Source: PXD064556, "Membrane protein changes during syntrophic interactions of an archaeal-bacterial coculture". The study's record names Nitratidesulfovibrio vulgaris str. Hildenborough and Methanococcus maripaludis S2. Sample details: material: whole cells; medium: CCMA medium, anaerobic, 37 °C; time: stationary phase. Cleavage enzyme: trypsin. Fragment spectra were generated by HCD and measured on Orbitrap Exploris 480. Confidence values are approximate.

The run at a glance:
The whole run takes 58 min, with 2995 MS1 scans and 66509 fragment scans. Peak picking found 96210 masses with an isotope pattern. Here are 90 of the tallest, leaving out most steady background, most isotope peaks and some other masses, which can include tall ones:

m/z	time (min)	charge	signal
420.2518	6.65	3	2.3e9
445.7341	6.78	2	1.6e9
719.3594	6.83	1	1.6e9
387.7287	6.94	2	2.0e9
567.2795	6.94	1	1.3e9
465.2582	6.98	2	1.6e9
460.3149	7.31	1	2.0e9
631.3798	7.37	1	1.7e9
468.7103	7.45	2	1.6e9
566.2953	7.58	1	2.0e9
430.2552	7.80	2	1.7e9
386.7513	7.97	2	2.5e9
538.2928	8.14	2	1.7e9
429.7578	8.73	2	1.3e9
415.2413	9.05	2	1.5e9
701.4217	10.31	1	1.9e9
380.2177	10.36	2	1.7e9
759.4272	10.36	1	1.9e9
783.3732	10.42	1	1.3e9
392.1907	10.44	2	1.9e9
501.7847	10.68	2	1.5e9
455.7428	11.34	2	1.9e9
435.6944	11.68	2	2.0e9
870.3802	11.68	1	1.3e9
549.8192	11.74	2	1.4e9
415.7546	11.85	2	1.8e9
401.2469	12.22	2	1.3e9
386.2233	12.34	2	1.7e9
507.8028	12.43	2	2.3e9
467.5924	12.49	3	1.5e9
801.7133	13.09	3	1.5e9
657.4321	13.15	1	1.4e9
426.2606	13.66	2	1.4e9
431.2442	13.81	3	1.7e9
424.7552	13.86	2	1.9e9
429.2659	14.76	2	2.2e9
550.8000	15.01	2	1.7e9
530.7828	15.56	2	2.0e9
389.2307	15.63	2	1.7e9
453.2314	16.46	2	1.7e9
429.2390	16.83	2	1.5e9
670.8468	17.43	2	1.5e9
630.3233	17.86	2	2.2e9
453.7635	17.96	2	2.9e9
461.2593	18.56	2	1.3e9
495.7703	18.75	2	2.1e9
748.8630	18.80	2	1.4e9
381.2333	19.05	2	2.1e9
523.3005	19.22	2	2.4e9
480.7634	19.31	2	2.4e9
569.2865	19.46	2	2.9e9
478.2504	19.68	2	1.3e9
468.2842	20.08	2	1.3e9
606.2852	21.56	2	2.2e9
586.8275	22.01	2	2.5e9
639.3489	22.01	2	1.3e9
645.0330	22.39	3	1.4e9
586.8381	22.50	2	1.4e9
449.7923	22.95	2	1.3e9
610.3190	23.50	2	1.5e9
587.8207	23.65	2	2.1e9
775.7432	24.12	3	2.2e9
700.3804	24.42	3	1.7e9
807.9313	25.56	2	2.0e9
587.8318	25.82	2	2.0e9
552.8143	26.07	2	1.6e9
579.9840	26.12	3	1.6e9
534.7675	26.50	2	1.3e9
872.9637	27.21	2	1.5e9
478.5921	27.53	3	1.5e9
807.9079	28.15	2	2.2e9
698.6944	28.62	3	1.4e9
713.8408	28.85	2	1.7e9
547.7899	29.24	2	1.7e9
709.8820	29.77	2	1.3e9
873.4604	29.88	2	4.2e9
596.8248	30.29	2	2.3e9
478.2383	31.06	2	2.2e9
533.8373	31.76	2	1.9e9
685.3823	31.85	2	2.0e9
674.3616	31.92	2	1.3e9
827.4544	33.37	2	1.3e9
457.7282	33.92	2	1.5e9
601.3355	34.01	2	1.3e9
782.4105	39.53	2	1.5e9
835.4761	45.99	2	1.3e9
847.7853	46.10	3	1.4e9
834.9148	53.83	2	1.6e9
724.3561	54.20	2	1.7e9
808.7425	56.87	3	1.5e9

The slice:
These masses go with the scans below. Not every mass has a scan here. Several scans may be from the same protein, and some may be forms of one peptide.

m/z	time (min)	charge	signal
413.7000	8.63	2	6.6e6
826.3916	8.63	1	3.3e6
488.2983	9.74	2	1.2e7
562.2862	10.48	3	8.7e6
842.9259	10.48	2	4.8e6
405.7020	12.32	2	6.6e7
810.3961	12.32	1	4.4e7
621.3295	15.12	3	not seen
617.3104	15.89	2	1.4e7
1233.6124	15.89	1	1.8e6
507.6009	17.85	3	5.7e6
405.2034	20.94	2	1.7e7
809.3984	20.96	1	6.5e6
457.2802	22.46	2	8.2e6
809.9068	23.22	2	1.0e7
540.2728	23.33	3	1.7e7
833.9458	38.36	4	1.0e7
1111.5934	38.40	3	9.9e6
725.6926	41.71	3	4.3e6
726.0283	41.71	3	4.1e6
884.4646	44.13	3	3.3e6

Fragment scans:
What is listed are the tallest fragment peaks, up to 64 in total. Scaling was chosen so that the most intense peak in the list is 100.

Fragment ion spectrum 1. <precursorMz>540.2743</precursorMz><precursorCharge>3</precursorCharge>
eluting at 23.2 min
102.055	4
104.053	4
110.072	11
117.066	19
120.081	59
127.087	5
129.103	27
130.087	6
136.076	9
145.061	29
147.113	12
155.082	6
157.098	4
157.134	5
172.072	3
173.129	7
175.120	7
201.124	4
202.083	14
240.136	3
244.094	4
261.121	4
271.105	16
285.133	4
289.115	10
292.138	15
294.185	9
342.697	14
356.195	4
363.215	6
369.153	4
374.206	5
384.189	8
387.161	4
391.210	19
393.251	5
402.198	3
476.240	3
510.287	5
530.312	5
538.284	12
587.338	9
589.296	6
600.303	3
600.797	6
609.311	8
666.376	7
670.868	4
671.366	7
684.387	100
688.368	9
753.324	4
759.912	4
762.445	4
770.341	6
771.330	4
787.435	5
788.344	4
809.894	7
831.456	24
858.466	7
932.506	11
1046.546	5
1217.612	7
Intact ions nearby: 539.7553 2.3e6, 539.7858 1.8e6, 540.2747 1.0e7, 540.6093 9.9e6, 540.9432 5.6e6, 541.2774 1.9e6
Best match: SGGSIGNNTFPGHVFK - 99%
Peaks accounted for:
102.055	4 <none>
104.053	4 <none>
110.072	11 <immonium H>
117.066	19 <a2>
120.081	59 <immonium F>
127.087	5 <PG-CO internal>
129.103	27 <y1-H2O>
130.087	6 <y1-NH3>
136.076	9 <none>
145.061	29 <b2>
147.113	12 <y1>
155.082	6 <PG internal>
157.098	4 <none>
157.134	5 <none>
172.072	3 <GN internal>
173.129	7 <SI-CO internal>
175.120	7 <none>
201.124	4 <SI internal>
202.083	14 <b3>
240.136	3 <none>
244.094	4 <none>
261.121	4 <a4>
271.105	16 <b4-H2O>
285.133	4 <none>
289.115	10 <b4>
292.138	15 <none>
294.185	9 <y2>
342.697	14 <y6 2+>
356.195	4 <none>
363.215	6 <none>
369.153	4 <none>
374.206	5 <a5>
384.189	8 <b5-H2O>
387.161	4 <GNNT internal>
391.210	19 <PGHV internal>
393.251	5 <y3>
402.198	3 <b5>
476.240	3 <none>
510.287	5 <none>
530.312	5 <y4>
538.284	12 <PGHVF internal>
587.338	9 <y5>
589.296	6 <none>
600.303	3 <y11-H2O 2+>
600.797	6 <y11-NH3 2+>
609.311	8 <y11 2+>
666.376	7 <none>
670.868	4 <none>
671.366	7 <none>
684.387	100 <y6>
688.368	9 <none>
753.324	4 <none>
759.912	4 <none>
762.445	4 <none>
770.341	6 <b9-H2O>
771.330	4 <b9-NH3>
787.435	5 <none>
788.344	4 <none>
809.894	7 <none>
831.456	24 <y7>
858.466	7 <none>
932.506	11 <y8>
1046.546	5 <y9>
1217.612	7 <y11>

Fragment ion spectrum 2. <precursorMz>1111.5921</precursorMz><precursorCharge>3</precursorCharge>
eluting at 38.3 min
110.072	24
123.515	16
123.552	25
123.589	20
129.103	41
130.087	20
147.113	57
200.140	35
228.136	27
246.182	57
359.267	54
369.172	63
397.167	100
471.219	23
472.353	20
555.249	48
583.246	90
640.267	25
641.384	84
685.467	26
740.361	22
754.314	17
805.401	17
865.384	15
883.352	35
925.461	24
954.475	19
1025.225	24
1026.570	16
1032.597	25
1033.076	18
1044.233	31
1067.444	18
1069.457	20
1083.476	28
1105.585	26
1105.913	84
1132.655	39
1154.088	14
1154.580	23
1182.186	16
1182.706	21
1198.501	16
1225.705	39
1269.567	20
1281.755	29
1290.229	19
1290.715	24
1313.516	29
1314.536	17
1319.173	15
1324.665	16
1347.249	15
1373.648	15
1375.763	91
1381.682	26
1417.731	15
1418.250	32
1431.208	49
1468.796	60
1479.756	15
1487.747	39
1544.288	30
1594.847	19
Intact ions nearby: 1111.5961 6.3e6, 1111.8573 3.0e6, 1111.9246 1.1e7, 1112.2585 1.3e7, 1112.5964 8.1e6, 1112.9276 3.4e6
Best match: MAGHWGNESVTVLNLEVVDVRPEDNVILVK - 99%
Peaks accounted for:
110.072	24 <immonium H>
123.515	16 <none>
123.552	25 <none>
123.589	20 <none>
129.103	41 <y1-H2O>
130.087	20 <y1-NH3>
147.113	57 <y1>
200.140	35 <LN-CO internal>
228.136	27 <LN internal>
246.182	57 <y2>
359.267	54 <y3>
369.172	63 <a4>
397.167	100 <b4>
471.219	23 <none>
472.353	20 <y4>
555.249	48 <a5>
583.246	90 <b5>
640.267	25 <b6>
641.384	84 <y11 2+>
685.467	26 <y6>
740.361	22 <none>
754.314	17 <b7>
805.401	17 <b15 2+>
865.384	15 <none>
883.352	35 <b8>
925.461	24 <none>
954.475	19 <none>
1025.225	24 <y27 3+>
1026.570	16 <none>
1032.597	25 <y18 2+>
1033.076	18 <none>
1044.233	31 <y28 3+>
1067.444	18 <none>
1069.457	20 <b10>
1083.476	28 <none>
1105.585	26 <parent-H2O 3+>
1105.913	84 <parent-NH3 3+>
1132.655	39 <y20 2+>
1154.088	14 <b21 2+>
1154.580	23 <b21 2+ isotope>
1182.186	16 <y21 2+>
1182.706	21 <y10>
1198.501	16 <none>
1225.705	39 <y22 2+>
1269.567	20 <b12>
1281.755	29 <y11>
1290.229	19 <y23 2+>
1290.715	24 <none>
1313.516	29 <none>
1314.536	17 <none>
1319.173	15 <none>
1324.665	16 <b24 2+>
1347.249	15 <y24 2+>
1373.648	15 <none>
1375.763	91 <y25 2+>
1381.682	26 <b25 2+>
1417.731	15 <none>
1418.250	32 <none>
1431.208	49 <b26 2+>
1468.796	60 <y26 2+>
1479.756	15 <none>
1487.747	39 <b27 2+>
1544.288	30 <b28 2+>
1594.847	19 <none>

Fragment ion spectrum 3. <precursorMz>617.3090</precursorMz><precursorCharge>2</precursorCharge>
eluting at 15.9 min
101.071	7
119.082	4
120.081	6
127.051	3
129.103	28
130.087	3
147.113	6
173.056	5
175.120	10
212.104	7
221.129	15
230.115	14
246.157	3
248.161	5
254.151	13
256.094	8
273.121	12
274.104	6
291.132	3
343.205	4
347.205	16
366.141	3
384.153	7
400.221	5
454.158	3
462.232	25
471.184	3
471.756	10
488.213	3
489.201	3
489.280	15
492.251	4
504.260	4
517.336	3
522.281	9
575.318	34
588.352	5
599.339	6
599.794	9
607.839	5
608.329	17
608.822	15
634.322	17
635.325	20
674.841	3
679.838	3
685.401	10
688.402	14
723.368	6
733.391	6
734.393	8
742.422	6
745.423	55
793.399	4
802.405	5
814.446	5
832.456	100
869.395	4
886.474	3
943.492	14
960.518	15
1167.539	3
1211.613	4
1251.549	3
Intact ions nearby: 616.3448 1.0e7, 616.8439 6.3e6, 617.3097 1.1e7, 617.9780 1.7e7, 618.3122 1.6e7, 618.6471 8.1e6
Best match: GDTQSGLIDTAR - 99%
Peaks accounted for:
101.071	7 <immonium Q>
119.082	4 <none>
120.081	6 <none>
127.051	3 <none>
129.103	28 <none>
130.087	3 <none>
147.113	6 <none>
173.056	5 <b2>
175.120	10 <y1>
212.104	7 <TQ-H2O internal>
221.129	15 <none>
230.115	14 <TQ internal>
246.157	3 <y2>
248.161	5 <none>
254.151	13 <none>
256.094	8 <b3-H2O>
273.121	12 <QSG internal>
274.104	6 <b3>
291.132	3 <none>
343.205	4 <none>
347.205	16 <y3>
366.141	3 <none>
384.153	7 <b4-H2O>
400.221	5 <none>
454.158	3 <none>
462.232	25 <y4>
471.184	3 <b5-H2O>
471.756	10 <y9-H2O 2+>
488.213	3 <none>
489.201	3 <b5>
489.280	15 <none>
492.251	4 <none>
504.260	4 <none>
517.336	3 <none>
522.281	9 <y10-H2O 2+>
575.318	34 <y5>
588.352	5 <none>
599.339	6 <none>
599.794	9 <none>
607.839	5 <none>
608.329	17 <none>
608.822	15 <none>
634.322	17 <none>
635.325	20 <none>
674.841	3 <none>
679.838	3 <none>
685.401	10 <none>
688.402	14 <y6>
723.368	6 <none>
733.391	6 <none>
734.393	8 <none>
742.422	6 <none>
745.423	55 <y7>
793.399	4 <none>
802.405	5 <none>
814.446	5 <y8-H2O>
832.456	100 <y8>
869.395	4 <none>
886.474	3 <none>
943.492	14 <y9-NH3>
960.518	15 <y9>
1167.539	3 <none>
1211.613	4 <none>
1251.549	3 <none>
Apparently also in the isolation window: TFGTPHGGGGPGSGPVGVSAR/3 at m/z 617.98, with y5 489.280, y6 588.352, y7 685.401, y8 742.422, b10 869.395, y10 886.474, y15 1211.613

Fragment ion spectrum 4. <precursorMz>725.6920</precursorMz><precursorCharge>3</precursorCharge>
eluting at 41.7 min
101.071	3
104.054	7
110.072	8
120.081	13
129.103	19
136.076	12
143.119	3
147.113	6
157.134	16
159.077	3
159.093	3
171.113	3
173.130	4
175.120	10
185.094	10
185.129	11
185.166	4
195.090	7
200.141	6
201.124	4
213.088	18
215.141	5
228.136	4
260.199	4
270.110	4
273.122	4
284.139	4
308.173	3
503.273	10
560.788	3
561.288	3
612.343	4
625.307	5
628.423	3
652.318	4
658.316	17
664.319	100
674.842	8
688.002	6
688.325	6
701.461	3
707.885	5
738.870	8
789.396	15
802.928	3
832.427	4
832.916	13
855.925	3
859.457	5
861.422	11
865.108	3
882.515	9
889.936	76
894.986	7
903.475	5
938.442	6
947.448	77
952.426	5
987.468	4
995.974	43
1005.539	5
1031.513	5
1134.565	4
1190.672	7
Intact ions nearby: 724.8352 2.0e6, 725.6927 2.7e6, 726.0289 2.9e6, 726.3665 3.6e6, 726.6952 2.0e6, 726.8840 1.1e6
Best match: LAPDGGSTQVEDMMDRLLAR - 99%
Peaks accounted for:
101.071	3 <immonium Q>
104.054	7 <immonium M>
110.072	8 <none>
120.081	13 <none>
129.103	19 <none>
136.076	12 <none>
143.119	3 <none>
147.113	6 <none>
157.134	16 <a2>
159.077	3 <none>
159.093	3 <none>
171.113	3 <none>
173.130	4 <none>
175.120	10 <y1>
185.094	10 <PD-CO internal>
185.129	11 <b2>
185.166	4 <none>
195.090	7 <none>
200.141	6 <QV-CO internal>
201.124	4 <none>
213.088	18 <PD internal>
215.141	5 <none>
228.136	4 <QV internal>
260.199	4 <none>
270.110	4 <PDG internal>
273.122	4 <none>
284.139	4 <none>
308.173	3 <none>
503.273	10 <y8 2+>
560.788	3 <y9 2+>
561.288	3 <y9 2+ isotope>
612.343	4 <none>
625.307	5 <y10 2+>
628.423	3 <y5>
652.318	4 <none>
658.316	17 <none>
664.319	100 <y18 3+>
674.842	8 <y11 2+>
688.002	6 <y19 3+>
688.325	6 <none>
701.461	3 <none>
707.885	5 <none>
738.870	8 <y12 2+>
789.396	15 <y13 2+>
802.928	3 <none>
832.427	4 <none>
832.916	13 <y14 2+>
855.925	3 <none>
859.457	5 <none>
861.422	11 <y15 2+>
865.108	3 <none>
882.515	9 <none>
889.936	76 <y16 2+>
894.986	7 <none>
903.475	5 <none>
938.442	6 <y17-H2O 2+>
947.448	77 <y17 2+>
952.426	5 <none>
987.468	4 <y18-NH3 2+>
995.974	43 <y18 2+>
1005.539	5 <y8>
1031.513	5 <none>
1134.565	4 <none>
1190.672	7 <none>

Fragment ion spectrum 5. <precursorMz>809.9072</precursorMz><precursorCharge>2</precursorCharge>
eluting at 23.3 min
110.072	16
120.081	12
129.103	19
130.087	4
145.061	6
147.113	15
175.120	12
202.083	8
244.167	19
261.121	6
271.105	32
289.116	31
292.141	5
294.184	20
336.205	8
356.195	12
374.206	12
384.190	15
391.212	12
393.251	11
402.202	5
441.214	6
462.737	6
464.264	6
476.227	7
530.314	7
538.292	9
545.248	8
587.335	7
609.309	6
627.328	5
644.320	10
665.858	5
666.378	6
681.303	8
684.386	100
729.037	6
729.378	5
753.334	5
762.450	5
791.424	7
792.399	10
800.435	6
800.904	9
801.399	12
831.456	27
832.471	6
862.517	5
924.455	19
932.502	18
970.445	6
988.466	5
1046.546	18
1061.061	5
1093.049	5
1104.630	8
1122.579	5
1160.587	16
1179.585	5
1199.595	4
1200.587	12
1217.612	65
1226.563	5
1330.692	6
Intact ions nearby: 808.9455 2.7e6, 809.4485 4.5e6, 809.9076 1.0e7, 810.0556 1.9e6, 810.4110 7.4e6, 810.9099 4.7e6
The same neutral mass as scan 1, at another charge and at about the same time. Shared peaks include that scan's y4, y5, y6, y7, y8, y9, y11 and y11 2+.
Best match: SGGSIGNNTFPGHVFK - 99%
Peaks accounted for:
110.072	16 <immonium H>
120.081	12 <immonium F>
129.103	19 <y1-H2O>
130.087	4 <y1-NH3>
145.061	6 <b2>
147.113	15 <y1>
175.120	12 <none>
202.083	8 <b3>
244.167	19 <none>
261.121	6 <a4>
271.105	32 <b4-H2O>
289.116	31 <b4>
292.141	5 <PGH internal>
294.184	20 <y2>
336.205	8 <none>
356.195	12 <none>
374.206	12 <a5>
384.190	15 <b5-H2O>
391.212	12 <PGHV internal>
393.251	11 <y3>
402.202	5 <b5>
441.214	6 <b6-H2O>
462.737	6 <none>
464.264	6 <none>
476.227	7 <none>
530.314	7 <y4>
538.292	9 <none>
545.248	8 <none>
587.335	7 <y5>
609.309	6 <y11 2+>
627.328	5 <none>
644.320	10 <none>
665.858	5 <y12 2+>
666.378	6 <none>
681.303	8 <none>
684.386	100 <y6>
729.037	6 <none>
729.378	5 <none>
753.334	5 <none>
762.450	5 <none>
791.424	7 <none>
792.399	10 <none>
800.435	6 <none>
800.904	9 <parent-H2O 2+>
801.399	12 <parent-NH3 2+>
831.456	27 <y7>
832.471	6 <none>
862.517	5 <none>
924.455	19 <none>
932.502	18 <y8>
970.445	6 <none>
988.466	5 <none>
1046.546	18 <y9>
1061.061	5 <none>
1093.049	5 <none>
1104.630	8 <none>
1122.579	5 <none>
1160.587	16 <y10>
1179.585	5 <none>
1199.595	4 <y11-H2O>
1200.587	12 <y11-NH3>
1217.612	65 <y11>
1226.563	5 <b13>
1330.692	6 <y12>
Apparently also in the isolation window: VVHQYMETFNGPTPSHMEVPK/3 at m/z 810.06, with y2 244.167, b3 336.205, b4 464.264, b5 627.328, b8 988.466, y11 1179.585

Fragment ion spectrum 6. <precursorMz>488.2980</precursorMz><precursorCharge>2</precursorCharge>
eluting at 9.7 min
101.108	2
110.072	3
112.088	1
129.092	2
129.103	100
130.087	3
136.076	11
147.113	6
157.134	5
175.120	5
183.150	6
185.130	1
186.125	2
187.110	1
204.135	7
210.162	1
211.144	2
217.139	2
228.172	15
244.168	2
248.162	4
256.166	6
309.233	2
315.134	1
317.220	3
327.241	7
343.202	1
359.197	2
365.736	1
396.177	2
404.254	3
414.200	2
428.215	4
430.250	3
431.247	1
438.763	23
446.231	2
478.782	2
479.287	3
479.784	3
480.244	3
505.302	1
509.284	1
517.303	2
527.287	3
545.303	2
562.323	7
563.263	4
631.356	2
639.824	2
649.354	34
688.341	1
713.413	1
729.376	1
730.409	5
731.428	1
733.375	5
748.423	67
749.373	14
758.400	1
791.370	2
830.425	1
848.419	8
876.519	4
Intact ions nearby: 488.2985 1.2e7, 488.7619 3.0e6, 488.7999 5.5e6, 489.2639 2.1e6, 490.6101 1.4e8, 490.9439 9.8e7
Best match: VKVSGTSIGK - 99%
Peaks accounted for:
101.108	2 <immonium K>
110.072	3 <none>
112.088	1 <none>
129.092	2 <none>
129.103	100 <y1-H2O>
130.087	3 <y1-NH3>
136.076	11 <none>
147.113	6 <y1>
157.134	5 <none>
175.120	5 <none>
183.150	6 <none>
185.130	1 <none>
186.125	2 <y2-H2O>
187.110	1 <y2-NH3>
204.135	7 <y2>
210.162	1 <b2-H2O>
211.144	2 <b2-NH3>
217.139	2 <none>
228.172	15 <b2>
244.168	2 <none>
248.162	4 <none>
256.166	6 <none>
309.233	2 <b3-H2O>
315.134	1 <none>
317.220	3 <y3>
327.241	7 <b3>
343.202	1 <none>
359.197	2 <none>
365.736	1 <none>
396.177	2 <none>
404.254	3 <y4>
414.200	2 <none>
428.215	4 <none>
430.250	3 <y9-NH3 2+>
431.247	1 <none>
438.763	23 <y9 2+>
446.231	2 <none>
478.782	2 <none>
479.287	3 <none>
479.784	3 <parent-NH3 2+>
480.244	3 <none>
505.302	1 <y5>
509.284	1 <none>
517.303	2 <none>
527.287	3 <none>
545.303	2 <none>
562.323	7 <y6>
563.263	4 <none>
631.356	2 <none>
639.824	2 <none>
649.354	34 <y7>
688.341	1 <none>
713.413	1 <none>
729.376	1 <none>
730.409	5 <y8-H2O>
731.428	1 <none>
733.375	5 <none>
748.423	67 <y8>
749.373	14 <none>
758.400	1 <none>
791.370	2 <none>
830.425	1 <none>
848.419	8 <none>
876.519	4 <y9>

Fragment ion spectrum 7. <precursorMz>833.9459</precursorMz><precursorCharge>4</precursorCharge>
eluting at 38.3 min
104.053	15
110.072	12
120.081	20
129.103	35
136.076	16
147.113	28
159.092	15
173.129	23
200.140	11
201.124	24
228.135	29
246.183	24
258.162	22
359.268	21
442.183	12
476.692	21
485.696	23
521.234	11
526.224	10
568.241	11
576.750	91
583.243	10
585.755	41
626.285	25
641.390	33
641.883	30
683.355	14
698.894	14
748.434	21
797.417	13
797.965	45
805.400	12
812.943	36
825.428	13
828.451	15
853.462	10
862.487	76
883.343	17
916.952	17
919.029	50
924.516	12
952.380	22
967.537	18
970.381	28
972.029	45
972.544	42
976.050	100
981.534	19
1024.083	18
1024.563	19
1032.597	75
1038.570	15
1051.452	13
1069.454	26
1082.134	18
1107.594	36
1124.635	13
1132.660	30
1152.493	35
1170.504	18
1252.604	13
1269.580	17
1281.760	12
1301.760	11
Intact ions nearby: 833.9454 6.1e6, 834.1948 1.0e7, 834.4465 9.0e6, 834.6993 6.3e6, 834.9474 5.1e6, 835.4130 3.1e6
The same neutral mass as scan 2, at another charge and at about the same time. Shared peaks include scan 2's b15 2+, y1, y2, y3, y11, y11 2+, y18 2+ and y20 2+.
Best match: MAGHWGNESVTVLNLEVVDVRPEDNVILVK - 99%
Peaks accounted for:
104.053	15 <immonium M>
110.072	12 <immonium H>
120.081	20 <none>
129.103	35 <y1-H2O>
136.076	16 <none>
147.113	28 <y1>
159.092	15 <immonium W>
173.129	23 <VT-CO internal>
200.140	11 <LN-CO internal>
201.124	24 <VT internal>
228.135	29 <LN internal>
246.183	24 <y2>
258.162	22 <none>
359.268	21 <y3>
442.183	12 <b8 2+>
476.692	21 <b9-H2O 2+>
485.696	23 <b9 2+>
521.234	11 <none>
526.224	10 <b10-H2O 2+>
568.241	11 <none>
576.750	91 <b11-H2O 2+>
583.243	10 <b5>
585.755	41 <b11 2+>
626.285	25 <b12-H2O 2+>
641.390	33 <y11 2+>
641.883	30 <none>
683.355	14 <none>
698.894	14 <y12 2+>
748.434	21 <y13 2+>
797.417	13 <none>
797.965	45 <y14 2+>
805.400	12 <b15 2+>
812.943	36 <none>
825.428	13 <none>
828.451	15 <none>
853.462	10 <none>
862.487	76 <y15 2+>
883.343	17 <b8>
916.952	17 <none>
919.029	50 <y16 2+>
924.516	12 <none>
952.380	22 <b9-H2O>
967.537	18 <y17-NH3 2+>
970.381	28 <b9>
972.029	45 <none>
972.544	42 <none>
976.050	100 <y17 2+>
981.534	19 <none>
1024.083	18 <y18-NH3 2+>
1024.563	19 <none>
1032.597	75 <y18 2+>
1038.570	15 <none>
1051.452	13 <b10-H2O>
1069.454	26 <b10>
1082.134	18 <y19 2+>
1107.594	36 <none>
1124.635	13 <none>
1132.660	30 <y20 2+>
1152.493	35 <b11-H2O>
1170.504	18 <b11>
1252.604	13 <none>
1269.580	17 <b12>
1281.760	12 <y11>
1301.760	11 <none>

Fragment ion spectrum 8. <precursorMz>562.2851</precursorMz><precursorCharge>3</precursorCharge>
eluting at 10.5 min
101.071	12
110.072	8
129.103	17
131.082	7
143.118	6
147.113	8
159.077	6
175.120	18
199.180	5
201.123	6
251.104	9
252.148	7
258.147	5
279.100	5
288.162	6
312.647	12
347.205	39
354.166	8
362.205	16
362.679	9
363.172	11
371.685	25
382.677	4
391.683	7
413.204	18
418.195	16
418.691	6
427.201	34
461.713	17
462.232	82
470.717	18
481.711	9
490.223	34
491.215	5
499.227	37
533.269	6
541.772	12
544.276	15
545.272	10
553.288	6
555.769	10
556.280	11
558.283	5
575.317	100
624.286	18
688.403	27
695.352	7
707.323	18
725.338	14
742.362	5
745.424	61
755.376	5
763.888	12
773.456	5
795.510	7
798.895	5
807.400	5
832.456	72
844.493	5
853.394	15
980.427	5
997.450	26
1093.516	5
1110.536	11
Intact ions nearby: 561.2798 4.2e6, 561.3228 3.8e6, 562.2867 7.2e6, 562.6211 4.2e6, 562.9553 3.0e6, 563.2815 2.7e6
Against scan 3, the neutral mass is about 451.23 Da heavier. Shared peaks include that scan's y1, y3, y4, y5, y6, y7 and y8. Moved by the same mass: scan 3's b2 to 624.286 (b6 here), b3 to 725.338 (b7 here).
Best match: ASHRGDTQSGLIDTAR - 99%
Peaks accounted for:
101.071	12 <immonium Q>
110.072	8 <immonium H>
129.103	17 <none>
131.082	7 <a2>
143.118	6 <none>
147.113	8 <none>
159.077	6 <b2>
175.120	18 <y1>
199.180	5 <none>
201.123	6 <none>
251.104	9 <none>
252.148	7 <none>
258.147	5 <SGL internal>
279.100	5 <none>
288.162	6 <y5 2+>
312.647	12 <b6 2+>
347.205	39 <y3>
354.166	8 <b7-H2O 2+>
362.205	16 <none>
362.679	9 <none>
363.172	11 <b7 2+>
371.685	25 <none>
382.677	4 <none>
391.683	7 <none>
413.204	18 <none>
418.195	16 <b8-H2O 2+>
418.691	6 <b8-NH3 2+>
427.201	34 <b8 2+>
461.713	17 <b9-H2O 2+>
462.232	82 <y4>
470.717	18 <b9 2+>
481.711	9 <none>
490.223	34 <b10-H2O 2+>
491.215	5 <none>
499.227	37 <b10 2+>
533.269	6 <none>
541.772	12 <none>
544.276	15 <none>
545.272	10 <none>
553.288	6 <none>
555.769	10 <b11 2+>
556.280	11 <parent-H2O 3+>
558.283	5 <none>
575.317	100 <y5>
624.286	18 <b6>
688.403	27 <y6>
695.352	7 <none>
707.323	18 <b7-H2O>
725.338	14 <b7>
742.362	5 <none>
745.424	61 <y7>
755.376	5 <y14-NH3 2+>
763.888	12 <y14 2+>
773.456	5 <none>
795.510	7 <none>
798.895	5 <y15-NH3 2+>
807.400	5 <y15 2+>
832.456	72 <y8>
844.493	5 <none>
853.394	15 <b8>
980.427	5 <b10-NH3>
997.450	26 <b10>
1093.516	5 <b11-NH3>
1110.536	11 <b11>

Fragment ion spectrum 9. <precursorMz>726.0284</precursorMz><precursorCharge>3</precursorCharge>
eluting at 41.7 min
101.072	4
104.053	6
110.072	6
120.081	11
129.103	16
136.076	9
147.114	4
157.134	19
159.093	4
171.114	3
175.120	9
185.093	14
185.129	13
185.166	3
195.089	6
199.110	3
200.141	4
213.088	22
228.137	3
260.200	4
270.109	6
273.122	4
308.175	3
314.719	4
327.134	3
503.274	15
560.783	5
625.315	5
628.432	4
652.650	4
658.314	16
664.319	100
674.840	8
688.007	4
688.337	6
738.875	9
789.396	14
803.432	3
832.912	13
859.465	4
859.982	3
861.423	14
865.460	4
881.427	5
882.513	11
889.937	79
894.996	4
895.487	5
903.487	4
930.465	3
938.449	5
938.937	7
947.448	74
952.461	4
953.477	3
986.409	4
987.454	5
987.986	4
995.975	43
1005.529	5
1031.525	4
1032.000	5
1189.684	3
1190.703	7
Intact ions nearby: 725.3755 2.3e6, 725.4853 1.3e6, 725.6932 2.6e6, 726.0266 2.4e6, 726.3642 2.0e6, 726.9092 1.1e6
Best match: LAPDGGSTQVEDMMDRLLAR with an M+1 precursor - 99%
Peaks accounted for:
101.072	4 <immonium Q>
104.053	6 <immonium M>
110.072	6 <none>
120.081	11 <none>
129.103	16 <none>
136.076	9 <none>
147.114	4 <none>
157.134	19 <a2>
159.093	4 <none>
171.114	3 <none>
175.120	9 <y1>
185.093	14 <PD-CO internal>
185.129	13 <b2>
185.166	3 <none>
195.089	6 <none>
199.110	3 <none>
200.141	4 <QV-CO internal>
213.088	22 <PD internal>
228.137	3 <QV internal>
260.200	4 <none>
270.109	6 <PDG internal>
273.122	4 <none>
308.175	3 <none>
314.719	4 <y5 2+>
327.134	3 <PDGG internal>
503.274	15 <y8 2+>
560.783	5 <y9 2+>
625.315	5 <y10 2+>
628.432	4 <y5>
652.650	4 <none>
658.314	16 <none>
664.319	100 <y18 3+>
674.840	8 <y11 2+>
688.007	4 <none>
688.337	6 <none>
738.875	9 <y12 2+>
789.396	14 <y13 2+>
803.432	3 <none>
832.912	13 <y14 2+>
859.465	4 <none>
859.982	3 <none>
861.423	14 <y15 2+>
865.460	4 <none>
881.427	5 <y16-NH3 2+>
882.513	11 <none>
889.937	79 <y16 2+>
894.996	4 <none>
895.487	5 <none>
903.487	4 <none>
930.465	3 <none>
938.449	5 <y17-H2O 2+>
938.937	7 <y17-NH3 2+>
947.448	74 <y17 2+>
952.461	4 <none>
953.477	3 <none>
986.409	4 <none>
987.454	5 <y18-NH3 2+>
987.986	4 <none>
995.975	43 <y18 2+>
1005.529	5 <y8>
1031.525	4 <none>
1032.000	5 <none>
1189.684	3 <none>
1190.703	7 <none>

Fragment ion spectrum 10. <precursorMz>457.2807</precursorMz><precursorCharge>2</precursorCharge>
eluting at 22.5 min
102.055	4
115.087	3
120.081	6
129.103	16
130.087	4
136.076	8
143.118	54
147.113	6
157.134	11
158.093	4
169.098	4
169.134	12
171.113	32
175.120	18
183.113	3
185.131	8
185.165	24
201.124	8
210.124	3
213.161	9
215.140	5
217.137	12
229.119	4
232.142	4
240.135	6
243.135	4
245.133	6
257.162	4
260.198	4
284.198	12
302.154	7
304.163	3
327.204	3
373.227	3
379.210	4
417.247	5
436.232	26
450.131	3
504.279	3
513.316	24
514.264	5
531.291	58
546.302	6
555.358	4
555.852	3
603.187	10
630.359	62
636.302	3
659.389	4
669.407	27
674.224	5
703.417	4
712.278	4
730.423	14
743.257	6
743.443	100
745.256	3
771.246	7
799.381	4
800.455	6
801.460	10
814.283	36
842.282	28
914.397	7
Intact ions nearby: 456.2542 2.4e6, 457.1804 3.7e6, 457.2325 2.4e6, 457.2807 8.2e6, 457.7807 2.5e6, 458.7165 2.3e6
Best match: AVLVNLER - 99%
Peaks accounted for:
102.055	4 <immonium E>
115.087	3 <none>
120.081	6 <none>
129.103	16 <none>
130.087	4 <none>
136.076	8 <none>
143.118	54 <a2>
147.113	6 <none>
157.134	11 <none>
158.093	4 <y1-NH3>
169.098	4 <none>
169.134	12 <none>
171.113	32 <b2>
175.120	18 <y1>
183.113	3 <none>
185.131	8 <none>
185.165	24 <VL-CO internal>
201.124	8 <none>
210.124	3 <none>
213.161	9 <VL internal>
215.140	5 <LE-CO internal>
217.137	12 <none>
229.119	4 <none>
232.142	4 <none>
240.135	6 <none>
243.135	4 <LE internal>
245.133	6 <none>
257.162	4 <none>
260.198	4 <none>
284.198	12 <b3>
302.154	7 <none>
304.163	3 <y2>
327.204	3 <LVN internal>
373.227	3 <none>
379.210	4 <none>
417.247	5 <y3>
436.232	26 <none>
450.131	3 <none>
504.279	3 <none>
513.316	24 <none>
514.264	5 <y4-NH3>
531.291	58 <y4>
546.302	6 <none>
555.358	4 <none>
555.852	3 <none>
603.187	10 <none>
630.359	62 <y5>
636.302	3 <none>
659.389	4 <none>
669.407	27 <none>
674.224	5 <none>
703.417	4 <none>
712.278	4 <none>
730.423	14 <none>
743.257	6 <none>
743.443	100 <y6>
745.256	3 <none>
771.246	7 <none>
799.381	4 <none>
800.455	6 <none>
801.460	10 <none>
814.283	36 <none>
842.282	28 <none>
914.397	7 <none>

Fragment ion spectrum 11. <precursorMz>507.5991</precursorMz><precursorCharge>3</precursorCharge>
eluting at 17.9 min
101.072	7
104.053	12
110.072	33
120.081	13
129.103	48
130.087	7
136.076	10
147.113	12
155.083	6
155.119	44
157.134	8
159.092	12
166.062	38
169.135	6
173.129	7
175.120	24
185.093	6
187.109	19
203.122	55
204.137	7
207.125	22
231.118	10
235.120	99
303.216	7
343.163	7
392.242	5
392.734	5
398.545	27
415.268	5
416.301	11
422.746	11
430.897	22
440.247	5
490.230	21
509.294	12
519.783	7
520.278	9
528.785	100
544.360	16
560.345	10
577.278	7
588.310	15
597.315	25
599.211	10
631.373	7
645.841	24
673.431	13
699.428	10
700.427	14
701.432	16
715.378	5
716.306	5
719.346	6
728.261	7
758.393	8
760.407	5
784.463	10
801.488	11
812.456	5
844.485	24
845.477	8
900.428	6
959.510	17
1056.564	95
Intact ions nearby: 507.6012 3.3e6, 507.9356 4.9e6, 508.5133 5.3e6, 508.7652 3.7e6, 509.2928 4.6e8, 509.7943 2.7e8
Best match: VMPHPDGGWQIKR - 99%
Peaks accounted for:
101.072	7 <immonium Q>
104.053	12 <immonium M>
110.072	33 <immonium H>
120.081	13 <none>
129.103	48 <none>
130.087	7 <none>
136.076	10 <none>
147.113	12 <none>
155.083	6 <none>
155.119	44 <none>
157.134	8 <none>
159.092	12 <immonium W>
166.062	38 <none>
169.135	6 <none>
173.129	7 <none>
175.120	24 <y1>
185.093	6 <none>
187.109	19 <none>
203.122	55 <a2>
204.137	7 <none>
207.125	22 <PH-CO internal>
231.118	10 <b2>
235.120	99 <PH internal>
303.216	7 <y2>
343.163	7 <none>
392.242	5 <none>
392.734	5 <none>
398.545	27 <y10 3+>
415.268	5 <none>
416.301	11 <y3>
422.746	11 <y7 2+>
430.897	22 <y11 3+>
440.247	5 <none>
490.230	21 <none>
509.294	12 <none>
519.783	7 <y9-H2O 2+>
520.278	9 <y9-NH3 2+>
528.785	100 <y9 2+>
544.360	16 <y4>
560.345	10 <none>
577.278	7 <none>
588.310	15 <y10-H2O 2+>
597.315	25 <y10 2+>
599.211	10 <none>
631.373	7 <none>
645.841	24 <y11 2+>
673.431	13 <none>
699.428	10 <none>
700.427	14 <none>
701.432	16 <none>
715.378	5 <none>
716.306	5 <none>
719.346	6 <none>
728.261	7 <none>
758.393	8 <none>
760.407	5 <none>
784.463	10 <none>
801.488	11 <none>
812.456	5 <none>
844.485	24 <y7>
845.477	8 <none>
900.428	6 <none>
959.510	17 <y8>
1056.564	95 <y9>

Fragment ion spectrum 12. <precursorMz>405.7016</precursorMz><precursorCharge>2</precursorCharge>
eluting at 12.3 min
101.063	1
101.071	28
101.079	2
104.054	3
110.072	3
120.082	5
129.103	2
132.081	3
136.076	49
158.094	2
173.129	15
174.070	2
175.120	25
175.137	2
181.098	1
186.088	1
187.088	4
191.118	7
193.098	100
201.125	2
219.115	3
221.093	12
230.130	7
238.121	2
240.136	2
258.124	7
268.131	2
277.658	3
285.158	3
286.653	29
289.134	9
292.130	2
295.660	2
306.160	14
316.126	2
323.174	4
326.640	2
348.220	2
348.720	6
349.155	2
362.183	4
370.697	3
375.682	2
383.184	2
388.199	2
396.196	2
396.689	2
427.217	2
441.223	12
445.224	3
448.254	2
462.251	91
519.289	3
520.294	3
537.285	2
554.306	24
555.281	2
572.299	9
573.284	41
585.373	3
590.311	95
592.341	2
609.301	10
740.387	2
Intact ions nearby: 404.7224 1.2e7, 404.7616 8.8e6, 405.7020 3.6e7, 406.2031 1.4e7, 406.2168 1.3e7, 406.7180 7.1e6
Best match: GYQGVMR - 90%
Peaks accounted for:
101.063	1 <none>
101.071	28 <immonium Q>
101.079	2 <none>
104.054	3 <immonium M>
110.072	3 <none>
120.082	5 <none>
129.103	2 <none>
132.081	3 <none>
136.076	49 <immonium Y>
158.094	2 <y1-NH3>
173.129	15 <none>
174.070	2 <none>
175.120	25 <y1>
175.137	2 <none>
181.098	1 <none>
186.088	1 <QG internal>
187.088	4 <none>
191.118	7 <none>
193.098	100 <a2>
201.125	2 <none>
219.115	3 <none>
221.093	12 <b2>
230.130	7 <none>
238.121	2 <none>
240.136	2 <none>
258.124	7 <none>
268.131	2 <none>
277.658	3 <none>
285.158	3 <QGV internal>
286.653	29 <none>
289.134	9 <y2-NH3>
292.130	2 <YQ internal>
295.660	2 <y5 2+>
306.160	14 <y2>
316.126	2 <none>
323.174	4 <none>
326.640	2 <none>
348.220	2 <none>
348.720	6 <none>
349.155	2 <b3>
362.183	4 <none>
370.697	3 <none>
375.682	2 <none>
383.184	2 <none>
388.199	2 <y3-NH3>
396.196	2 <none>
396.689	2 <none>
427.217	2 <none>
441.223	12 <none>
445.224	3 <y4-NH3>
448.254	2 <none>
462.251	91 <y4>
519.289	3 <none>
520.294	3 <none>
537.285	2 <none>
554.306	24 <none>
555.281	2 <none>
572.299	9 <none>
573.284	41 <y5-NH3>
585.373	3 <none>
590.311	95 <y5>
592.341	2 <none>
609.301	10 <none>
740.387	2 <none>

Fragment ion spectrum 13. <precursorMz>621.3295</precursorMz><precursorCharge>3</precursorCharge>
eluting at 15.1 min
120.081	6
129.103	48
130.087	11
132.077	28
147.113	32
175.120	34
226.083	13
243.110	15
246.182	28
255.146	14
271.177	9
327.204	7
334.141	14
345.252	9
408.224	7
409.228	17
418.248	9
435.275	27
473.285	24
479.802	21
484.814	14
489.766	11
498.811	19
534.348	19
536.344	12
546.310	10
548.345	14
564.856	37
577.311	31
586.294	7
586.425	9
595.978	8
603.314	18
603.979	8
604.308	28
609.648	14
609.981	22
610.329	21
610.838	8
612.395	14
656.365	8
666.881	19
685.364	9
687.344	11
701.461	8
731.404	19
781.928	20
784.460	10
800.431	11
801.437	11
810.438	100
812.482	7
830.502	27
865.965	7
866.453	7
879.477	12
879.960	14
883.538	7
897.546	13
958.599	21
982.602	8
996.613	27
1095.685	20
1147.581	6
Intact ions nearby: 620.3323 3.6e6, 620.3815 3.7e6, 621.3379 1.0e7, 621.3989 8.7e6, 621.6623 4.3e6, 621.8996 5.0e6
Best match: NQGTELQIHRPN(deam)GQIR - 98%
Peaks accounted for:
120.081	6 <none>
129.103	48 <none>
130.087	11 <none>
132.077	28 <none>
147.113	32 <none>
175.120	34 <y1>
226.083	13 <b2-NH3>
243.110	15 <b2>
246.182	28 <none>
255.146	14 <none>
271.177	9 <y2-NH3>
327.204	7 <none>
334.141	14 <none>
345.252	9 <none>
408.224	7 <none>
409.228	17 <none>
418.248	9 <none>
435.275	27 <none>
473.285	24 <y4>
479.802	21 <none>
484.814	14 <none>
489.766	11 <y8 2+>
498.811	19 <none>
534.348	19 <none>
536.344	12 <none>
546.310	10 <y9 2+>
548.345	14 <none>
564.856	37 <none>
577.311	31 <none>
586.294	7 <none>
586.425	9 <none>
595.978	8 <none>
603.314	18 <none>
603.979	8 <none>
604.308	28 <none>
609.648	14 <none>
609.981	22 <none>
610.329	21 <none>
610.838	8 <none>
612.395	14 <none>
656.365	8 <none>
666.881	19 <y11 2+>
685.364	9 <y6>
687.344	11 <none>
701.461	8 <none>
731.404	19 <y12 2+>
781.928	20 <y13 2+>
784.460	10 <none>
800.431	11 <none>
801.437	11 <y14-H2O 2+>
810.438	100 <y14 2+>
812.482	7 <none>
830.502	27 <none>
865.965	7 <none>
866.453	7 <none>
879.477	12 <none>
879.960	14 <none>
883.538	7 <none>
897.546	13 <none>
958.599	21 <none>
982.602	8 <none>
996.613	27 <none>
1095.685	20 <none>
1147.581	6 <none>

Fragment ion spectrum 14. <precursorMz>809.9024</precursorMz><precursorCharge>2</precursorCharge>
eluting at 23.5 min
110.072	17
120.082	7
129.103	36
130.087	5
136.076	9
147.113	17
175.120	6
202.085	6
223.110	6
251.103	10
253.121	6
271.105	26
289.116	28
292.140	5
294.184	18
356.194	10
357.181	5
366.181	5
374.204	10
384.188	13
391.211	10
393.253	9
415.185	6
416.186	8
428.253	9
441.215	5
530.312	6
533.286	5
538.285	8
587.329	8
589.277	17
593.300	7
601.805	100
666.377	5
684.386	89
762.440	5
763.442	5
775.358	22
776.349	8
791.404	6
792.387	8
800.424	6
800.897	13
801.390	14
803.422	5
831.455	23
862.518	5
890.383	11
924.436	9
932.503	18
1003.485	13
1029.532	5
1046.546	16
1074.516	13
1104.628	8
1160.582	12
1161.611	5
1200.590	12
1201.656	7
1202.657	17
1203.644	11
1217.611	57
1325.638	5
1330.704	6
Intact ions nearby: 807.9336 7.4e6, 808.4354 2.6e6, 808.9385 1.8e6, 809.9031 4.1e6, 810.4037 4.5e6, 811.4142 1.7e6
Same precursor as scan 5 and at about the same time. Recurring here: scan 5's y5, y6, y7, y8, y9, y10, y11 and y12.
Best match: SGGSIGNNTFPGHVFK - 90%
Peaks accounted for:
110.072	17 <immonium H>
120.082	7 <immonium F>
129.103	36 <y1-H2O>
130.087	5 <y1-NH3>
136.076	9 <none>
147.113	17 <y1>
175.120	6 <none>
202.085	6 <b3>
223.110	6 <none>
251.103	10 <none>
253.121	6 <none>
271.105	26 <b4-H2O>
289.116	28 <b4>
292.140	5 <PGH internal>
294.184	18 <y2>
356.194	10 <none>
357.181	5 <none>
366.181	5 <none>
374.204	10 <none>
384.188	13 <b5-H2O>
391.211	10 <PGHV internal>
393.253	9 <y3>
415.185	6 <none>
416.186	8 <none>
428.253	9 <none>
441.215	5 <b6-H2O>
530.312	6 <y4>
533.286	5 <none>
538.285	8 <none>
587.329	8 <y5>
589.277	17 <none>
593.300	7 <none>
601.805	100 <none>
666.377	5 <none>
684.386	89 <y6>
762.440	5 <none>
763.442	5 <none>
775.358	22 <none>
776.349	8 <none>
791.404	6 <none>
792.387	8 <none>
800.424	6 <none>
800.897	13 <parent-H2O 2+>
801.390	14 <parent-NH3 2+>
803.422	5 <none>
831.455	23 <y7>
862.518	5 <none>
890.383	11 <none>
924.436	9 <none>
932.503	18 <y8>
1003.485	13 <none>
1029.532	5 <y9-NH3>
1046.546	16 <y9>
1074.516	13 <none>
1104.628	8 <none>
1160.582	12 <y10>
1161.611	5 <none>
1200.590	12 <y11-NH3>
1201.656	7 <none>
1202.657	17 <none>
1203.644	11 <none>
1217.611	57 <y11>
1325.638	5 <b14>
1330.704	6 <y12>

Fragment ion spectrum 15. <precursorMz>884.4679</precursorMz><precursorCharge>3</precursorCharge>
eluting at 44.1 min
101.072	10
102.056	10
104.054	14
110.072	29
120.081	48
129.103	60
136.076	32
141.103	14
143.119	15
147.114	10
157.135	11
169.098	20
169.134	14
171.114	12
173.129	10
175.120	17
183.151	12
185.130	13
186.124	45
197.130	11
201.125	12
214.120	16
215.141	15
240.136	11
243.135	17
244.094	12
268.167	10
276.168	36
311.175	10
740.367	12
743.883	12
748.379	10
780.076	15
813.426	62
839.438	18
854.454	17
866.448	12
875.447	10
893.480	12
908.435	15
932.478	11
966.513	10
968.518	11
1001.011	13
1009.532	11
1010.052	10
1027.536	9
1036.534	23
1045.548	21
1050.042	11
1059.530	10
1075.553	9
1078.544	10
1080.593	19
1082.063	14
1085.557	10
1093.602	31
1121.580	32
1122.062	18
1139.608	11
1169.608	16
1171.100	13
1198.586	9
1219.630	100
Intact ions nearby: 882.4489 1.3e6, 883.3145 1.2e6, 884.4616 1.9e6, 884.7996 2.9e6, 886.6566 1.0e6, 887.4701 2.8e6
Best match: LEAPAAYEVGSELDVTLFATGDRVK - 90%
Peaks accounted for:
101.072	10 <none>
102.056	10 <immonium E>
104.054	14 <none>
110.072	29 <none>
120.081	48 <immonium F>
129.103	60 <y1-H2O>
136.076	32 <immonium Y>
141.103	14 <none>
143.119	15 <none>
147.114	10 <y1>
157.135	11 <none>
169.098	20 <none>
169.134	14 <none>
171.114	12 <none>
173.129	10 <none>
175.120	17 <none>
183.151	12 <none>
185.130	13 <none>
186.124	45 <none>
197.130	11 <none>
201.125	12 <none>
214.120	16 <none>
215.141	15 <a2>
240.136	11 <none>
243.135	17 <b2>
244.094	12 <none>
268.167	10 <none>
276.168	36 <none>
311.175	10 <none>
740.367	12 <none>
743.883	12 <none>
748.379	10 <none>
780.076	15 <y22 3+>
813.426	62 <none>
839.438	18 <none>
854.454	17 <y16 2+>
866.448	12 <none>
875.447	10 <none>
893.480	12 <none>
908.435	15 <none>
932.478	11 <none>
966.513	10 <none>
968.518	11 <y18 2+>
1001.011	13 <none>
1009.532	11 <none>
1010.052	10 <none>
1027.536	9 <none>
1036.534	23 <none>
1045.548	21 <none>
1050.042	11 <y19 2+>
1059.530	10 <none>
1075.553	9 <none>
1078.544	10 <none>
1080.593	19 <none>
1082.063	14 <none>
1085.557	10 <y20 2+>
1093.602	31 <none>
1121.580	32 <none>
1122.062	18 <none>
1139.608	11 <none>
1169.608	16 <y22 2+>
1171.100	13 <none>
1198.586	9 <none>
1219.630	100 <none>

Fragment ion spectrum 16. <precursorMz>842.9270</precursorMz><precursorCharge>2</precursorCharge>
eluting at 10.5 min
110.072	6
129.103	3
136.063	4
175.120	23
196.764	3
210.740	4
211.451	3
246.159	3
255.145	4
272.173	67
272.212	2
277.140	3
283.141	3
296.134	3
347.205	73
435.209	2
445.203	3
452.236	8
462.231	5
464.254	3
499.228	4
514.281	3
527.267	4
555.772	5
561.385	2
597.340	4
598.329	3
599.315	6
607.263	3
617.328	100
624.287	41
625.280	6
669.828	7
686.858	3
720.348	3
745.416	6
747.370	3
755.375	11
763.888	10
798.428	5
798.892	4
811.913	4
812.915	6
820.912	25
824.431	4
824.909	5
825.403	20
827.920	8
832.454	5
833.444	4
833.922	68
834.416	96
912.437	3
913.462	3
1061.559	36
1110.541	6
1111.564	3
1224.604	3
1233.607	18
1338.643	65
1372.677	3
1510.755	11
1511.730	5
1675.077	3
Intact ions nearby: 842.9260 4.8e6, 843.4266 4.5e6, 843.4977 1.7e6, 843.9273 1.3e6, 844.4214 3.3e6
Same neutral mass as scan 8, at another charge and at about the same time. Shared peaks include scan 8's b11, b11 2+, y1, y3, y4, y7, y8 and y14 2+.
Best match: ASHRGDTQSGLIDTAR - 99%
Peaks accounted for:
110.072	6 <immonium H>
129.103	3 <none>
136.063	4 <none>
175.120	23 <y1>
196.764	3 <none>
210.740	4 <none>
211.451	3 <none>
246.159	3 <y2>
255.145	4 <none>
272.173	67 <none>
272.212	2 <none>
277.140	3 <none>
283.141	3 <none>
296.134	3 <b3>
347.205	73 <y3>
435.209	2 <b4-NH3>
445.203	3 <y4-NH3>
452.236	8 <b4>
462.231	5 <y4>
464.254	3 <none>
499.228	4 <b10 2+>
514.281	3 <none>
527.267	4 <none>
555.772	5 <b11 2+>
561.385	2 <none>
597.340	4 <none>
598.329	3 <none>
599.315	6 <none>
607.263	3 <b6-NH3>
617.328	100 <none>
624.287	41 <b6>
625.280	6 <none>
669.828	7 <b13 2+>
686.858	3 <none>
720.348	3 <b14 2+>
745.416	6 <y7>
747.370	3 <none>
755.375	11 <y14-NH3 2+>
763.888	10 <y14 2+>
798.428	5 <none>
798.892	4 <y15-NH3 2+>
811.913	4 <none>
812.915	6 <none>
820.912	25 <none>
824.431	4 <none>
824.909	5 <none>
825.403	20 <none>
827.920	8 <none>
832.454	5 <y8>
833.444	4 <none>
833.922	68 <parent-H2O 2+>
834.416	96 <parent-NH3 2+>
912.437	3 <none>
913.462	3 <none>
1061.559	36 <y10>
1110.541	6 <b11>
1111.564	3 <none>
1224.604	3 <none>
1233.607	18 <y12>
1338.643	65 <b13>
1372.677	3 <y13-NH3>
1510.755	11 <b15>
1511.730	5 <none>
1675.077	3 <none>

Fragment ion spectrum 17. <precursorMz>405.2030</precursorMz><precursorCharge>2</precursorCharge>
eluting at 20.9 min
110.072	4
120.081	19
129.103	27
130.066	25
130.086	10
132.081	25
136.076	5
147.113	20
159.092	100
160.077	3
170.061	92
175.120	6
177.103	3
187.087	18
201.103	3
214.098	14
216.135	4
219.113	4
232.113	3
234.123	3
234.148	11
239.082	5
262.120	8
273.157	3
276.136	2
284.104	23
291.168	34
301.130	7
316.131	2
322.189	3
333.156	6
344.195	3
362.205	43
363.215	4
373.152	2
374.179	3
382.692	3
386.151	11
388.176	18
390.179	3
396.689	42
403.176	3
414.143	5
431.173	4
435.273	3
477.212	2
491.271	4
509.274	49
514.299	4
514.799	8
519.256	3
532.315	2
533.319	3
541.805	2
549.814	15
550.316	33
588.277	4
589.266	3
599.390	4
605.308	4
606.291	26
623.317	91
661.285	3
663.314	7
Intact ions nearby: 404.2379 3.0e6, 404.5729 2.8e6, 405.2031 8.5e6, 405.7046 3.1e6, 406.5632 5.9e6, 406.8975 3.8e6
Best match: WNFAGSK - 99%
Peaks accounted for:
110.072	4 <none>
120.081	19 <immonium F>
129.103	27 <y1-H2O>
130.066	25 <none>
130.086	10 <y1-NH3>
132.081	25 <none>
136.076	5 <none>
147.113	20 <y1>
159.092	100 <immonium W>
160.077	3 <none>
170.061	92 <none>
175.120	6 <none>
177.103	3 <none>
187.087	18 <none>
201.103	3 <none>
214.098	14 <none>
216.135	4 <y2-H2O>
219.113	4 <FA internal>
232.113	3 <none>
234.123	3 <NF-CO internal>
234.148	11 <y2>
239.082	5 <none>
262.120	8 <NF internal>
273.157	3 <y3-H2O>
276.136	2 <FAG internal>
284.104	23 <b2-NH3>
291.168	34 <y3>
301.130	7 <b2>
316.131	2 <none>
322.189	3 <none>
333.156	6 <NFA internal>
344.195	3 <y4-H2O>
362.205	43 <y4>
363.215	4 <none>
373.152	2 <none>
374.179	3 <none>
382.692	3 <none>
386.151	11 <none>
388.176	18 <none>
390.179	3 <NFAG internal>
396.689	42 <parent-NH3 2+>
403.176	3 <none>
414.143	5 <none>
431.173	4 <b3-NH3>
435.273	3 <none>
477.212	2 <none>
491.271	4 <none>
509.274	49 <y5>
514.299	4 <none>
514.799	8 <none>
519.256	3 <none>
532.315	2 <none>
533.319	3 <none>
541.805	2 <none>
549.814	15 <none>
550.316	33 <none>
588.277	4 <none>
589.266	3 <none>
599.390	4 <none>
605.308	4 <y6-H2O>
606.291	26 <y6-NH3>
623.317	91 <y6>
661.285	3 <none>
663.314	7 <none>

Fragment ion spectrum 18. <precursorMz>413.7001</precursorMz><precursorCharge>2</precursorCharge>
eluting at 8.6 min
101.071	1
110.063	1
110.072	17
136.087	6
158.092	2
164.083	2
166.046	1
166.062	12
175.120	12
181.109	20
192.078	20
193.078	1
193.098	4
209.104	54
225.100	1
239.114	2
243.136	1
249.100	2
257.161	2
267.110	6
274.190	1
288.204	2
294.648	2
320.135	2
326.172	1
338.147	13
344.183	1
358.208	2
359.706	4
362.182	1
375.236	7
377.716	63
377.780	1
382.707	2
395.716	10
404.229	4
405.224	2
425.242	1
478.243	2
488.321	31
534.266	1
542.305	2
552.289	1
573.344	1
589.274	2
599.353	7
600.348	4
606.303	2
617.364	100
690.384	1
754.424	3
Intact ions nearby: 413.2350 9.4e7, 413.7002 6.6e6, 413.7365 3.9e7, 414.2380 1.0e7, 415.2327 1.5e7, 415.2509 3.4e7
Against scan 12, the neutral mass is about 16.00 Da heavier. The peaks in common include that scan's y1. Shifted by that mass: that scan's y4 to 478.243, y5 to 606.303.
Best match: GYQGVM(ox)R - 90%
Peaks accounted for:
101.071	1 <immonium Q>
110.063	1 <none>
110.072	17 <none>
136.087	6 <none>
158.092	2 <y1-NH3>
164.083	2 <none>
166.046	1 <none>
166.062	12 <none>
175.120	12 <y1>
181.109	20 <none>
192.078	20 <none>
193.078	1 <none>
193.098	4 <a2>
209.104	54 <none>
225.100	1 <none>
239.114	2 <none>
243.136	1 <none>
249.100	2 <none>
257.161	2 <none>
267.110	6 <none>
274.190	1 <none>
288.204	2 <none>
294.648	2 <none>
320.135	2 <none>
326.172	1 <none>
338.147	13 <none>
344.183	1 <none>
358.208	2 <none>
359.706	4 <none>
362.182	1 <none>
375.236	7 <none>
377.716	63 <none>
377.780	1 <none>
382.707	2 <none>
395.716	10 <none>
404.229	4 <none>
405.224	2 <none>
425.242	1 <none>
478.243	2 <y4>
488.321	31 <none>
534.266	1 <none>
542.305	2 <y5-CH4SO>
552.289	1 <none>
573.344	1 <none>
589.274	2 <y5-NH3>
599.353	7 <none>
600.348	4 <none>
606.303	2 <y5>
617.364	100 <none>
690.384	1 <none>
754.424	3 <none>

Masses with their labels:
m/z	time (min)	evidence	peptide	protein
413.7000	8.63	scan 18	GYQGVM(ox)R	rplC
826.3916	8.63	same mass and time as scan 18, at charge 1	GYQGVM(ox)R	rplC
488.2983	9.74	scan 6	VKVSGTSIGK	rplC
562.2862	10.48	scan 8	ASHRGDTQSGLIDTAR	DUF2188 domain-containing protein (Q72BD2)
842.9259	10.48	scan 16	ASHRGDTQSGLIDTAR	DUF2188 domain-containing protein (Q72BD2)
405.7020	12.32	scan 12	GYQGVMR	rplC
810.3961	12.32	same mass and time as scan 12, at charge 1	GYQGVMR	rplC
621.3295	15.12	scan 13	NQGTELQIHRPN(deam)GQIR	DUF2188 domain-containing protein (Q72BD2)
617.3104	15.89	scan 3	GDTQSGLIDTAR	DUF2188 domain-containing protein (Q72BD2)
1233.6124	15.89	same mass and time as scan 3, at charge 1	GDTQSGLIDTAR	DUF2188 domain-containing protein (Q72BD2)
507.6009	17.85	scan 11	VMPHPDGGWQIKR	DUF2188 domain-containing protein (Q72BD2)
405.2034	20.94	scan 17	WNFAGSK	rplC
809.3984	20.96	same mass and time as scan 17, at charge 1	WNFAGSK	rplC
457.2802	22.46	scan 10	AVLVNLER	lytR
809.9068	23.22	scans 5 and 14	SGGSIGNNTFPGHVFK	rplC
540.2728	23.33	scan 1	SGGSIGNNTFPGHVFK	rplC
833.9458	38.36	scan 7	MAGHWGNESVTVLNLEVVDVRPEDNVILVK	rplC
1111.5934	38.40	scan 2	MAGHWGNESVTVLNLEVVDVRPEDNVILVK	rplC
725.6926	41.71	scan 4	LAPDGGSTQVEDMMDRLLAR	lytR
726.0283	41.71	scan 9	LAPDGGSTQVEDMMDRLLAR with an M+1 precursor	lytR
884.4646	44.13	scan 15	LEAPAAYEVGSELDVTLFATGDRVK	rplC

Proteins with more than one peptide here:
- Scans 1, 2, 5, 6, 7, 12, 14, 15, 17 and 18: 6 peptides of Large ribosomal subunit protein uL3 (rplC, Q72CI0, Nitratidesulfovibrio vulgaris). These scans cover residues 87-126, 128-134, 145-160 and 164-193 of its 209 residues.
- Scans 3, 8, 11, 13 and 16: 4 peptides of DUF2188 domain-containing protein (DVU_1704, Q72BD2, Nitratidesulfovibrio vulgaris). These scans cover residues 8-20, 26-41 and 46-61 of its 75 residues.
- Scans 4, 9 and 10: 2 peptides of DNA-binding response regulator LytR (lytR, Q72EI2, Nitratidesulfovibrio vulgaris). These scans cover residues 120-139 and 210-217 of its 257 residues.